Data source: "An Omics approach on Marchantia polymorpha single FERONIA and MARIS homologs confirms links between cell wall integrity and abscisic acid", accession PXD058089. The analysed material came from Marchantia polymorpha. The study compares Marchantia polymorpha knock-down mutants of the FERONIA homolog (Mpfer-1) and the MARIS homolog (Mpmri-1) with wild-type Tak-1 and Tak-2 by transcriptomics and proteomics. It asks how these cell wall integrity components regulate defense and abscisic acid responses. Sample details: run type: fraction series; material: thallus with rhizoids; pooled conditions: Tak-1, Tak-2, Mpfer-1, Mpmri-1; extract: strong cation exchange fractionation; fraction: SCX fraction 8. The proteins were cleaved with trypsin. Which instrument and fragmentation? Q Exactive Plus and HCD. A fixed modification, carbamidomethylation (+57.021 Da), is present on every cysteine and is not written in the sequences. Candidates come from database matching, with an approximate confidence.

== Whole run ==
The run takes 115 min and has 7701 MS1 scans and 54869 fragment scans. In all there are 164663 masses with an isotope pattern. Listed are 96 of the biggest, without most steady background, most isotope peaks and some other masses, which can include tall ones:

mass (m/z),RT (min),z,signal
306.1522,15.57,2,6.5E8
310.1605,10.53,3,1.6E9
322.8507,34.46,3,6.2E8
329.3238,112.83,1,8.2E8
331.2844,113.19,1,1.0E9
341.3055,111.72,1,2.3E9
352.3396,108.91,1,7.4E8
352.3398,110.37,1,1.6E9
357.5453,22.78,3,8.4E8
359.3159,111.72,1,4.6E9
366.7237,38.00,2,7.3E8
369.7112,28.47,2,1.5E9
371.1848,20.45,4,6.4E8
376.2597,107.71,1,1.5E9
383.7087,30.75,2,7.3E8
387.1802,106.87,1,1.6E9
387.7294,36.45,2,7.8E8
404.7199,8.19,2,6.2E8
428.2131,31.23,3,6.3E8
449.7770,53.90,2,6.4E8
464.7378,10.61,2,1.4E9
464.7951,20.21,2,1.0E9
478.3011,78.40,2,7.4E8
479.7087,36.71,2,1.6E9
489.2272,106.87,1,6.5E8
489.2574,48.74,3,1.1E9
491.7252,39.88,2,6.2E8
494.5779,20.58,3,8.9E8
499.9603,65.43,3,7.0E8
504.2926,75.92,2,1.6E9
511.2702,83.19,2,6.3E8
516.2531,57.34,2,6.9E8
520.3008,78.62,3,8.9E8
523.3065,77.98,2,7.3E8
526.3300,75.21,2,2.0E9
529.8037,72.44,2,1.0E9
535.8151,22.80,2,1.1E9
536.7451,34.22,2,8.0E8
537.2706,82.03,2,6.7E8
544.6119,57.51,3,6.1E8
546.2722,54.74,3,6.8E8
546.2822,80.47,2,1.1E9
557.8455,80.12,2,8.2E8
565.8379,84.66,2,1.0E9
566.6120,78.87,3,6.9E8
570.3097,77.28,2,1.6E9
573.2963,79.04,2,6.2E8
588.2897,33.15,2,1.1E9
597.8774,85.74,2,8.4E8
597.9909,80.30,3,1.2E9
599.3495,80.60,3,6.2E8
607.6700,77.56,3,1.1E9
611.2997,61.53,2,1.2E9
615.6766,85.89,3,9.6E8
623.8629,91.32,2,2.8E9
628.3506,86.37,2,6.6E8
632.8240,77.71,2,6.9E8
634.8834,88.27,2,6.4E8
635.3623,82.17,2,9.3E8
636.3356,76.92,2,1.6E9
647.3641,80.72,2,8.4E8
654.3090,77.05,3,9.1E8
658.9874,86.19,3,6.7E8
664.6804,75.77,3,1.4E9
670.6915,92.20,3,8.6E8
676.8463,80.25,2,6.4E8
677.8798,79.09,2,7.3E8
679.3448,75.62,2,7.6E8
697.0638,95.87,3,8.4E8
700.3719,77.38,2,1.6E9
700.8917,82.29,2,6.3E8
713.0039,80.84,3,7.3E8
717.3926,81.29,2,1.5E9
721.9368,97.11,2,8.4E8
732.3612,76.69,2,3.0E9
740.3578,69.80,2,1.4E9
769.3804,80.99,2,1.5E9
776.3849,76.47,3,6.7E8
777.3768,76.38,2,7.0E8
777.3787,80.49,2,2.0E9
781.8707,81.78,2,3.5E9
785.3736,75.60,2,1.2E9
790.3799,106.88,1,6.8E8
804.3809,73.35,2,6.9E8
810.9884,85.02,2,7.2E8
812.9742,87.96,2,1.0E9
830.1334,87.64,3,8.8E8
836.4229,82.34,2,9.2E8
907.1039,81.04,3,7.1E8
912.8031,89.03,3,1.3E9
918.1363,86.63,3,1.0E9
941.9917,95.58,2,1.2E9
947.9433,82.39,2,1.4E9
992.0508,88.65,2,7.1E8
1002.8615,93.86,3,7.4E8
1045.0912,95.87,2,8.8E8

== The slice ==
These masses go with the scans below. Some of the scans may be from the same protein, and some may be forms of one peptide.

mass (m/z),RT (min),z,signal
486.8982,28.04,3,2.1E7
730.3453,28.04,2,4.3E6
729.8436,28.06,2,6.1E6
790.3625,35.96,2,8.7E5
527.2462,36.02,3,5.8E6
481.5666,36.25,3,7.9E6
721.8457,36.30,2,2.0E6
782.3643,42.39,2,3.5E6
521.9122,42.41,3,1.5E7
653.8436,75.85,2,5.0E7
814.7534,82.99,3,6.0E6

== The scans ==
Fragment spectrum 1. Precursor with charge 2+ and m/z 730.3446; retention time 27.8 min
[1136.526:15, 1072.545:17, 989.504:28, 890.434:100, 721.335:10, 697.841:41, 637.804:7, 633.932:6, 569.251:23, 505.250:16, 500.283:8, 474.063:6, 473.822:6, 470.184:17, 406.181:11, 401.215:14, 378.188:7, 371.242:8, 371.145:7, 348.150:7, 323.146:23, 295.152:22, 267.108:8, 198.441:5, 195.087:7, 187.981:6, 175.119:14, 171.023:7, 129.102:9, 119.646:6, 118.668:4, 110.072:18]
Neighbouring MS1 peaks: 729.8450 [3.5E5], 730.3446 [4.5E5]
Possible sequences:
#1 GAGHM(ox)VPYTQPER selected as M+1 [0.90]
What each peak is: immonium H (110.072), y1 (175.119), int GH (195.087), a4 (295.152), b4 (323.146), y3 (401.215), b8-H2O++ (406.181), b5 (470.184), b6-CH4SO (505.250), b6 (569.251), p-CH4SO++ (697.841), p-NH3++ (721.335), y7 (890.434), y8 (989.504), y9-CH4SO (1072.545), y9 (1136.526)

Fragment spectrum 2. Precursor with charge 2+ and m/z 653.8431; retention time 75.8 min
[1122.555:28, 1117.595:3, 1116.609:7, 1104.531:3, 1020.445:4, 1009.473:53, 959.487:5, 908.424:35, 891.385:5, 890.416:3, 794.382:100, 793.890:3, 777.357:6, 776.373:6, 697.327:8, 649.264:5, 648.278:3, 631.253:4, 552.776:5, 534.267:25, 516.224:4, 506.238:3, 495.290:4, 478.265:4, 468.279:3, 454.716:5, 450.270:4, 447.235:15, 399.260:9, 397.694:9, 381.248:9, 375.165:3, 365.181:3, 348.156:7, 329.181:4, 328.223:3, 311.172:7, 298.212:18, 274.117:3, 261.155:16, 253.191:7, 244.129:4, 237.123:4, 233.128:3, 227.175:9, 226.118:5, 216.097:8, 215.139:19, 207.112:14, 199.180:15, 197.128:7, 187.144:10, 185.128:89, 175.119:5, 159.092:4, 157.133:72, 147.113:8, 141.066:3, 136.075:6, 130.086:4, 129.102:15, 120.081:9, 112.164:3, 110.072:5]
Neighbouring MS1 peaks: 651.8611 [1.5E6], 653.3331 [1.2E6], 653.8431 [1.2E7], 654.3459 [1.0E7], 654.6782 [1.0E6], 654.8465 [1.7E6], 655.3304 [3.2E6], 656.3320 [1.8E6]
Possible sequences:
#1 ALLTNPYSWNK [0.99]
What each peak is: y1-H2O (129.102), y1-NH3 (130.086), immonium Y (136.075), y1 (147.113), a2 (157.133), immonium W (159.092), b2 (185.128), int LT-CO (187.144), int LT-H2O (197.128), int LL-CO (199.180), int LT (215.139), int TN (216.097), int LL (227.175), y2-NH3 (244.129), y2 (261.155), int SW (274.117), b3 (298.212), int LTN-H2O (311.172), int LLT (328.223), int LTN (329.181), int PYS (348.156), int NPY (375.165), b4-H2O (381.248), y6++ (397.694), b4 (399.260), y3 (447.235), y7++ (454.716), b5-H2O (495.290), y4 (534.267), y9-H2O++ (552.776), int PYSWN (648.278), y5 (697.327), y6-H2O (776.373), y6-NH3 (777.357), y6 (794.382), y7-H2O (890.416), y7 (908.424), y8 (1009.473), y9 (1122.555)

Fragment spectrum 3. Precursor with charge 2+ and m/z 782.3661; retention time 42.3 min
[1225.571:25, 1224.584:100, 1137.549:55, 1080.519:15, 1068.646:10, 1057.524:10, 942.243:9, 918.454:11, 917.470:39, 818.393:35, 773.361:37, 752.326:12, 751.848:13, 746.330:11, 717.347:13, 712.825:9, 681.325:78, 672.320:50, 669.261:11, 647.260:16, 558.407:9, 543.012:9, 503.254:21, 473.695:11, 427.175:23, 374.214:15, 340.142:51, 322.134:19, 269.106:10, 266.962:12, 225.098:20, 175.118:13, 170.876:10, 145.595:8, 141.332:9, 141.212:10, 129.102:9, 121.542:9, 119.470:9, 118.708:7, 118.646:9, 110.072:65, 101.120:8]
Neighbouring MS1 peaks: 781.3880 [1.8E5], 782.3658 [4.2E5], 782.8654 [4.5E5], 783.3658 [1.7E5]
Possible sequences:
#1 AMHSGYVTVDEAAGR [0.99]
What each peak is: immonium H (110.072), y1 (175.118), int HS (225.098), int MH (269.106), b3-H2O (322.134), b3 (340.142), y4 (374.214), b4 (427.175), y5 (503.254), b6 (647.260), y13-H2O++ (672.320), y13++ (681.325), y7 (717.347), b7 (746.330), p-H2O++ (773.361), y8 (818.393), y9 (917.470), y10 (1080.519), y11 (1137.549), y12 (1224.584)

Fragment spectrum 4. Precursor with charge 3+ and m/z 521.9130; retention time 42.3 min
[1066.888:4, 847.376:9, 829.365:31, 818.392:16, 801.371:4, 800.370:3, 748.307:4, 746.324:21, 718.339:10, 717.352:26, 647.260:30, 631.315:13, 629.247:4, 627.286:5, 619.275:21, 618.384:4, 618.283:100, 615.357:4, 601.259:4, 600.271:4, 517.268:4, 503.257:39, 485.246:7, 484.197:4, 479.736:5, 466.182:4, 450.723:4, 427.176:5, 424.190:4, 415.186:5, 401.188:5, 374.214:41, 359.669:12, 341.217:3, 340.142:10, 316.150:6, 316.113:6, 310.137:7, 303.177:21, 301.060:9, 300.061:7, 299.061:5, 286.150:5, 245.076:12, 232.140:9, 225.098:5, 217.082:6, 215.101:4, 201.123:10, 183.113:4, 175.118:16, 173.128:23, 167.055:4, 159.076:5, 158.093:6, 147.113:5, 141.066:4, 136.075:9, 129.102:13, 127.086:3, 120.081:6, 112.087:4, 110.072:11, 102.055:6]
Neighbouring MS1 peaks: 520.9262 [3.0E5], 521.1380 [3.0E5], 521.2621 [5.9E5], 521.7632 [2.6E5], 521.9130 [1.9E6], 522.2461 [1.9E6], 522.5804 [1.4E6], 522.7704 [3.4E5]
The same neutral mass as scan 3, at another charge and at about the same time. Recurring here: that scan's b4, b6, b7, y1, y4, y5, y7 and y8.
Possible sequences:
#1 AMHSGYVTVDEAAGR [0.99]
What each peak is: immonium E (102.055), immonium H (110.072), immonium R-NH3 (112.087), immonium Y (136.075), y1-NH3 (158.093), int VT-CO (173.128), y1 (175.118), int VT-H2O (183.113), int VT (201.123), int VD (215.101), int DE-CO (217.082), int HS (225.098), y2 (232.140), int DE (245.076), y3-NH3 (286.150), y3 (303.177), int DEA (316.113), int TVD (316.150), b3 (340.142), y4 (374.214), y8-NH3++ (401.188), b8-H2O++ (415.186), b8++ (424.190), b4 (427.176), y9-NH3++ (450.723), b5-H2O (466.182), b5 (484.197), y5-H2O (485.246), y5 (503.257), y6-H2O (600.271), y6-NH3 (601.259), y6 (618.283), b6-H2O (629.247), b6 (647.260), y7 (717.352), b7 (746.324), y8-NH3 (801.371), y8 (818.392), b8-H2O (829.365), b8 (847.376)

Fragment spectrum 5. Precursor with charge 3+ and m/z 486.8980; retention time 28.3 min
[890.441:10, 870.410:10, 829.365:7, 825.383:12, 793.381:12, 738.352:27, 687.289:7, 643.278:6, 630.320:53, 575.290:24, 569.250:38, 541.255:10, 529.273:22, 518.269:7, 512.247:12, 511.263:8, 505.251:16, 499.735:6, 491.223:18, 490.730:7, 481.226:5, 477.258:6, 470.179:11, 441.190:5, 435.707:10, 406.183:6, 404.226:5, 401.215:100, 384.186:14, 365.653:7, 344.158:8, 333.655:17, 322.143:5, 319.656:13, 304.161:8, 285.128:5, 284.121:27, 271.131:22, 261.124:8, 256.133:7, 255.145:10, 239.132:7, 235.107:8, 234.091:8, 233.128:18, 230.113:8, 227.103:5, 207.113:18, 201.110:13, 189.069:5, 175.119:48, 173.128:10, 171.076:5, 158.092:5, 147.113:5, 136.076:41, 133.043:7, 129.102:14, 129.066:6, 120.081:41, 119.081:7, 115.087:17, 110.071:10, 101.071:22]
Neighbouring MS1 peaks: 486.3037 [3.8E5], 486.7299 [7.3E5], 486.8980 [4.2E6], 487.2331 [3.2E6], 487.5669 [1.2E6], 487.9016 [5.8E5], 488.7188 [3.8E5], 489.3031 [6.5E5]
Possible sequences:
#1 GAGHM(ox)VPYTQPER [0.99]
What each peak is: a2 (101.071), immonium H (110.071), b2 (129.066), immonium Y (136.076), a3 (158.092), y1 (175.119), y3++ (201.110), int PE (227.103), int TQ (230.113), int PY-CO (233.128), y4-H2O++ (256.133), int PY (261.124), b6++ (285.128), y2 (304.161), b7++ (333.655), y3-NH3 (384.186), y3 (401.215), b8-H2O++ (406.183), int GHM(ox)V (441.190), b5 (470.179), p-NH3+++ (481.226), b6-CH4SO (505.251), y4-H2O (511.263), y4-NH3 (512.247), y4 (529.273), a6 (541.255), b6 (569.250), y5 (630.320), y6 (793.381), b8 (829.365), y7 (890.441)

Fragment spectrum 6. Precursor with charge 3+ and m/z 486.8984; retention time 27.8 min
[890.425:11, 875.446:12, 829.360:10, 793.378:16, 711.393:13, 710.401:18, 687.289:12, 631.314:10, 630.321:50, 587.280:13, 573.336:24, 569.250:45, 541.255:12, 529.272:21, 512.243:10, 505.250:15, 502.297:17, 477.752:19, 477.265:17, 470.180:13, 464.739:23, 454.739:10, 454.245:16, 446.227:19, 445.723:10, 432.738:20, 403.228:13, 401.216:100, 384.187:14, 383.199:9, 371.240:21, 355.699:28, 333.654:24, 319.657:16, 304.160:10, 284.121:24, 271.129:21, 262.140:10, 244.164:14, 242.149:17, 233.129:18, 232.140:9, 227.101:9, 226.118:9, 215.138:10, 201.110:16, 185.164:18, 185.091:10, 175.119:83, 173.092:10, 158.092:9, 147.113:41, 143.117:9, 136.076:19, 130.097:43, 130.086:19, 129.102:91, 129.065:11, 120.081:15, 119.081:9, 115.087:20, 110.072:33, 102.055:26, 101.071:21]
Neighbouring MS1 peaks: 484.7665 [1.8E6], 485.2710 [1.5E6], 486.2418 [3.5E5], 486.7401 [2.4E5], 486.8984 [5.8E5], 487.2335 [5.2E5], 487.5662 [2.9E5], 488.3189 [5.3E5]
Same precursor as scan 5. Recurring here: that scan's y1, y2, y3, y3++, y4, y5, y6 and y7.
Possible sequences:
#1 GAGHM(ox)VPYTQPER [0.99]
What each peak is: a2 (101.071), immonium E (102.055), immonium H (110.072), b2 (129.065), immonium Y (136.076), a3 (158.092), y1 (175.119), y3++ (201.110), int QP (226.118), int PE (227.101), y2 (304.160), b7++ (333.654), y3-H2O (383.199), y3-NH3 (384.187), y3 (401.216), y7++ (445.723), b5 (470.180), b6-CH4SO (505.250), y4-NH3 (512.243), y4 (529.272), a6 (541.255), b6 (569.250), int PYTQP (587.280), y5 (630.321), y6 (793.378), b8 (829.360), y7 (890.425)

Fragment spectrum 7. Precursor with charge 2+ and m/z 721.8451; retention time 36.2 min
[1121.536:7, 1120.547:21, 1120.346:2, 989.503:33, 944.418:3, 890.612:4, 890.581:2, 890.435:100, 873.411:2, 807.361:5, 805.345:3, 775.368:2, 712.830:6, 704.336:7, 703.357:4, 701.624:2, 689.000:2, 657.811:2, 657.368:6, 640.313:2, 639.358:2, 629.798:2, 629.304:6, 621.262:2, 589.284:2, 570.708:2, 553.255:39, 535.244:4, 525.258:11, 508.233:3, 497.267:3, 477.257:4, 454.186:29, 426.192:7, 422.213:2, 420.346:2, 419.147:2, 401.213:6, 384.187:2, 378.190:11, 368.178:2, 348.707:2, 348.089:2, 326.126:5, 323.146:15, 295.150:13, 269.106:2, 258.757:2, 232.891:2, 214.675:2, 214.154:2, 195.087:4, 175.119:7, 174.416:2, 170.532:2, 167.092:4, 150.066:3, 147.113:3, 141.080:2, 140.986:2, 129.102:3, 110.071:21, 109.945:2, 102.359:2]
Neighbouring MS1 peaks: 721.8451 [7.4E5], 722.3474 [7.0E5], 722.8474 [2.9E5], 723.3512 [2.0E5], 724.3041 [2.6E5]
Against scan 5, this peptide measures about 16.00 Da lighter. Recurring here: scan 5's y1, y3 and y7. Moved by the same mass: that scan's b5 to 454.186, b6 to 553.255.
Possible sequences:
#1 GAGHMVPYTQPER [0.99]
What each peak is: immonium H (110.071), int GH-CO (167.092), y1 (175.119), int GH (195.087), int HM (269.106), a4 (295.150), b4 (323.146), int GHM (326.126), int HMV (368.178), y3-NH3 (384.187), y3 (401.213), a5 (426.192), b5 (454.186), a6 (525.258), b6-H2O (535.244), b6 (553.255), y10++ (629.304), y11++ (657.811), y6-H2O (775.368), y7-NH3 (873.411), y7 (890.435), y8 (989.503), y9 (1120.547)

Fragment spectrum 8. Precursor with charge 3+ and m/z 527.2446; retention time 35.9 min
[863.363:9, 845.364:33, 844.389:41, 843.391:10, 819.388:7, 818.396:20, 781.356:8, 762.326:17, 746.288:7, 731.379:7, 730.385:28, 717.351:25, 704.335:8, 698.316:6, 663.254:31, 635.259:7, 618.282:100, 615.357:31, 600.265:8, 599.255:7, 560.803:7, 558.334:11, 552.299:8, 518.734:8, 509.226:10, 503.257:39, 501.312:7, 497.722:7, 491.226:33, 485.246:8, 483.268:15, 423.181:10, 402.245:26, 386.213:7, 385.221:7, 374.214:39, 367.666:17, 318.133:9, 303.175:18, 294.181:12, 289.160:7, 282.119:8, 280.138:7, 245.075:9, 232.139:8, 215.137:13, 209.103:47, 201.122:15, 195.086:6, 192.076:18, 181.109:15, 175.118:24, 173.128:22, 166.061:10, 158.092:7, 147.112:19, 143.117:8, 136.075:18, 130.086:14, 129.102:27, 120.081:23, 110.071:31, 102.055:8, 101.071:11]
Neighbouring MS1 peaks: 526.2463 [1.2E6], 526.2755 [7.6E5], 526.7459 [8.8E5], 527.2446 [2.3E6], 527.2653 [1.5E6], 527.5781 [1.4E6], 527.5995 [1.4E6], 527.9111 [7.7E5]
Compared with scan 3, the neutral mass is about 15.99 Da heavier. The peaks in common include scan 3's y1, y4, y5, y7 and y8. Shifted by that mass: scan 3's b6 to 663.254, b7 to 762.326.
Possible sequences:
#1 AM(ox)HSGYVTVDEAAGR [0.80]
#2 AMH(ox)SGYVTVDEAAGR [0.15]
What each peak is, assuming the first: immonium E (102.055), immonium H (110.071), immonium Y (136.075), y1-NH3 (158.092), int VT-CO (173.128), y1 (175.118), int VT (201.122), y2 (232.139), int DE (245.075), int HSG (282.119), y3 (303.175), y4 (374.214), b8-H2O++ (423.181), y5-H2O (485.246), y5 (503.257), b6-CH4SO (599.255), y6 (618.282), a6 (635.259), b6 (663.254), y7 (717.351), b7 (762.326), y8 (818.396), b8-H2O (845.364), b8 (863.363)

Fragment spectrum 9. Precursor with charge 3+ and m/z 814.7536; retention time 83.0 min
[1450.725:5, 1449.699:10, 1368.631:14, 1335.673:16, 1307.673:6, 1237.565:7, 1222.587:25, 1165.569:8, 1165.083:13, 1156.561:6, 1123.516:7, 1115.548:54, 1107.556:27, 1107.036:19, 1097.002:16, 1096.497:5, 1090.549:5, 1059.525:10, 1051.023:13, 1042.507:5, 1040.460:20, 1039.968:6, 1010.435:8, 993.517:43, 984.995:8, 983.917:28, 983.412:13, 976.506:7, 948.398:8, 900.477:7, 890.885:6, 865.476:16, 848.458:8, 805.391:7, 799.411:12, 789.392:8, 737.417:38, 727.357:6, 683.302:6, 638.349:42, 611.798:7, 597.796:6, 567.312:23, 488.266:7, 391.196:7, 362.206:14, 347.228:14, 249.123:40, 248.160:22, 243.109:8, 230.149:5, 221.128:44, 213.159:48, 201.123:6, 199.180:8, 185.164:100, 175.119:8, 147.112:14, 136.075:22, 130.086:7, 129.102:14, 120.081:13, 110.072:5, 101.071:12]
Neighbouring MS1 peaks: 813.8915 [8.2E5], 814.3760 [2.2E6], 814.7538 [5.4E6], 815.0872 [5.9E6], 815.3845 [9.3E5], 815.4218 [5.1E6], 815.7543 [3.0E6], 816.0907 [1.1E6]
Possible sequences:
#1 IVEDWRPYYLNQQVAGYVTK [0.99]
What each peak is: immonium Q (101.071), y1-H2O (129.102), y1-NH3 (130.086), immonium Y (136.075), y1 (147.112), a2 (185.164), int VT (201.123), b2 (213.159), y2-H2O (230.149), int NQ (243.109), y2 (248.160), y3 (347.228), int YLN (391.196), y9-H2O++ (488.266), y5 (567.312), b9++ (611.798), y6 (638.349), y7 (737.417), b12++ (789.392), b6 (799.411), y8-NH3 (848.458), y8 (865.476), y15++ (900.477), y9-NH3 (976.506), y16-NH3++ (984.995), b8-NH3 (1042.507), y17++ (1051.023), b8 (1059.525), y10-NH3 (1090.549), y18-NH3++ (1107.036), y18++ (1115.548), y19-NH3++ (1156.561), y19++ (1165.083), b9 (1222.587), a10 (1307.673), b10 (1335.673)

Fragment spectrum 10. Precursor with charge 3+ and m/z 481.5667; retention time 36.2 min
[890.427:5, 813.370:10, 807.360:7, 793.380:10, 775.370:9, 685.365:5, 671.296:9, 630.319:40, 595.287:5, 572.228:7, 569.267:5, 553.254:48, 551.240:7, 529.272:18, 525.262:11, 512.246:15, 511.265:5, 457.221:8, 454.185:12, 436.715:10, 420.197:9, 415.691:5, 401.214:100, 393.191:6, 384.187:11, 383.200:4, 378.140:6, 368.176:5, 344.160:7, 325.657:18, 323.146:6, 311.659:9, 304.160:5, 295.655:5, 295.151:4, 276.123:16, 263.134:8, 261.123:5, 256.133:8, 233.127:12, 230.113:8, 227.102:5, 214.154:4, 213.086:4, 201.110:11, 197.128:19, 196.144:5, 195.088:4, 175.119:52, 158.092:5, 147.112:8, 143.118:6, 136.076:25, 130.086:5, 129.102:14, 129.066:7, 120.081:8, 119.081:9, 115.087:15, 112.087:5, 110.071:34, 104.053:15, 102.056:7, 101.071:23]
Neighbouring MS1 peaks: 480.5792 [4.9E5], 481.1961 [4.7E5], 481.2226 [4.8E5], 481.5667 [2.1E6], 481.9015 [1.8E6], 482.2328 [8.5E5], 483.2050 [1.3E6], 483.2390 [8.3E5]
The same neutral mass as scan 7, in a different charge state and at about the same time. Recurring here: that scan's b4, b5, b6, y1, y3 and y7.
Possible sequences:
#1 GAGHMVPYTQPER [0.99]
What each peak is: a2 (101.071), immonium E (102.056), immonium M (104.053), immonium H (110.071), immonium R-NH3 (112.087), b2 (129.066), immonium Y (136.076), a3 (158.092), y1 (175.119), int GH (195.088), int VP (197.128), y3++ (201.110), int PE (227.102), int TQ (230.113), int PY-CO (233.127), y4-H2O++ (256.133), int PY (261.123), a4 (295.151), y2 (304.160), b4 (323.146), b7++ (325.657), int HMV (368.176), y3-H2O (383.200), y3-NH3 (384.187), y3 (401.214), y7-H2O++ (436.715), b5 (454.185), y4-H2O (511.265), y4-NH3 (512.246), a6 (525.262), y4 (529.272), b6 (553.254), y5 (630.319), y6-H2O (775.370), y6 (793.380), b8 (813.370), y7 (890.427)

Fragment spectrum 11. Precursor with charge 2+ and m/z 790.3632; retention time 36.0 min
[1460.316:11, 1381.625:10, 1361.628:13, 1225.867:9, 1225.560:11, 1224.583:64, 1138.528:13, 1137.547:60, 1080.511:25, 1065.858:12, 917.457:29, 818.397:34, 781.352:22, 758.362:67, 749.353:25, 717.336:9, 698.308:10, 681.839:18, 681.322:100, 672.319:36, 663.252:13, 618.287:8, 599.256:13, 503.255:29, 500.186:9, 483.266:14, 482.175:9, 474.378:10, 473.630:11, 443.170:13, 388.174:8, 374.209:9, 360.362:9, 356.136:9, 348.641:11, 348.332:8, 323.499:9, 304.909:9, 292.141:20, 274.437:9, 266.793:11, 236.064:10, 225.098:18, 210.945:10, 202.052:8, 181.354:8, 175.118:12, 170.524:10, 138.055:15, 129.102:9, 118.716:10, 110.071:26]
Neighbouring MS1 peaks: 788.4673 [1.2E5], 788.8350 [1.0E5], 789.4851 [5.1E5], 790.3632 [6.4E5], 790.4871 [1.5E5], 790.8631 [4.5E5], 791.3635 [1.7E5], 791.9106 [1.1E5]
Against scan 3, this peptide measures about 15.99 Da heavier. Recurring here: that scan's y5, y7, y8, y9, y10, y11, y12 and y13++. Moved by the same mass: scan 3's b3 to 356.136, b4 to 443.170, b6 to 663.252.
Possible sequences:
#1 AM(ox)HSGYVTVDEAAGR [0.99]
What each peak is: immonium H (110.071), y1 (175.118), int HS (225.098), b3-CH4SO (292.141), b3 (356.136), y4 (374.209), b4 (443.170), b5-H2O (482.175), b5 (500.186), y5 (503.255), b6-CH4SO (599.256), y6 (618.287), b6 (663.252), y13-H2O++ (672.319), y13++ (681.322), y7 (717.336), p-CH4SO++ (758.362), p-H2O++ (781.352), y8 (818.397), y9 (917.457), y10 (1080.511), y11 (1137.547), y12 (1224.583), y13 (1361.628)

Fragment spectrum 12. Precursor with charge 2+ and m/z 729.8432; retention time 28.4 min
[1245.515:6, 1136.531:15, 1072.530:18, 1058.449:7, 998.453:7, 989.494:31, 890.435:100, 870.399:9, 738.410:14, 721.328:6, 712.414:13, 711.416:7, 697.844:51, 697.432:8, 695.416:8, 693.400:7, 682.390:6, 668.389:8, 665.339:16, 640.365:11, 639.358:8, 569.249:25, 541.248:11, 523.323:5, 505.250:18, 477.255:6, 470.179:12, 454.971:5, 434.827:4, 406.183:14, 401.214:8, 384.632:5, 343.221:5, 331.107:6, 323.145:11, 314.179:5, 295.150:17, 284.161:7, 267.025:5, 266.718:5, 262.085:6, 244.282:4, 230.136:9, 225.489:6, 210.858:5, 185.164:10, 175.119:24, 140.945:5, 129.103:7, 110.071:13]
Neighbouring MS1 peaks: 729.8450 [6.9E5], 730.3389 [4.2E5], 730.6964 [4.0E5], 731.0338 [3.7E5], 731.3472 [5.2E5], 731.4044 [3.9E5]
Same neutral mass as scan 5, in a different charge state and at about the same time. Shared peaks include that scan's b5, b6, y1, y3 and y7.
Possible sequences:
#1 GAGHM(ox)VPYTQPER [0.90]
What each peak is: immonium H (110.071), y1 (175.119), a4 (295.150), b4 (323.145), y3 (401.214), b8-H2O++ (406.183), b5 (470.179), b6-CH4SO (505.250), b6 (569.249), p-CH4SO++ (697.844), p-NH3++ (721.328), y7 (890.435), y8 (989.494), y9 (1136.531)

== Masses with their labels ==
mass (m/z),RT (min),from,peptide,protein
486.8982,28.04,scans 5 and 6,GAGHM(ox)VPYTQPER,Carboxypeptidase (A0AAF6BWY5)
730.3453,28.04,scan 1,GAGHM(ox)VPYTQPER selected as M+1,Carboxypeptidase (A0AAF6BWY5)
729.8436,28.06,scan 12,GAGHM(ox)VPYTQPER,Carboxypeptidase (A0AAF6BWY5)
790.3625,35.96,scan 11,AM(ox)HSGYVTVDEAAGR,Carboxypeptidase (A0AAF6BWY5)
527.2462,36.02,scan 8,AM(ox)HSGYVTVDEAAGR (site uncertain),Carboxypeptidase (A0AAF6BWY5)
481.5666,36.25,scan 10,GAGHMVPYTQPER,Carboxypeptidase (A0AAF6BWY5)
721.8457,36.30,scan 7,GAGHMVPYTQPER,Carboxypeptidase (A0AAF6BWY5)
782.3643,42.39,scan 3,AMHSGYVTVDEAAGR,Carboxypeptidase (A0AAF6BWY5)
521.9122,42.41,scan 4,AMHSGYVTVDEAAGR,Carboxypeptidase (A0AAF6BWY5)
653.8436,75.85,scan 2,ALLTNPYSWNK,Carboxypeptidase (A0AAF6BWY5)
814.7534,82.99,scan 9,IVEDWRPYYLNQQVAGYVTK,Carboxypeptidase (A0AAF6BWY5)

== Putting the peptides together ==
- Scans 1, 2, 3, 4, 5, 6, 7, 8, 9, 10, 11 and 12: 4 peptides of Carboxypeptidase (Mp_7g07030, A0AAF6BWY5). These scans cover residues 54-68, 119-129, 430-449 and 460-472 of its 486 residues.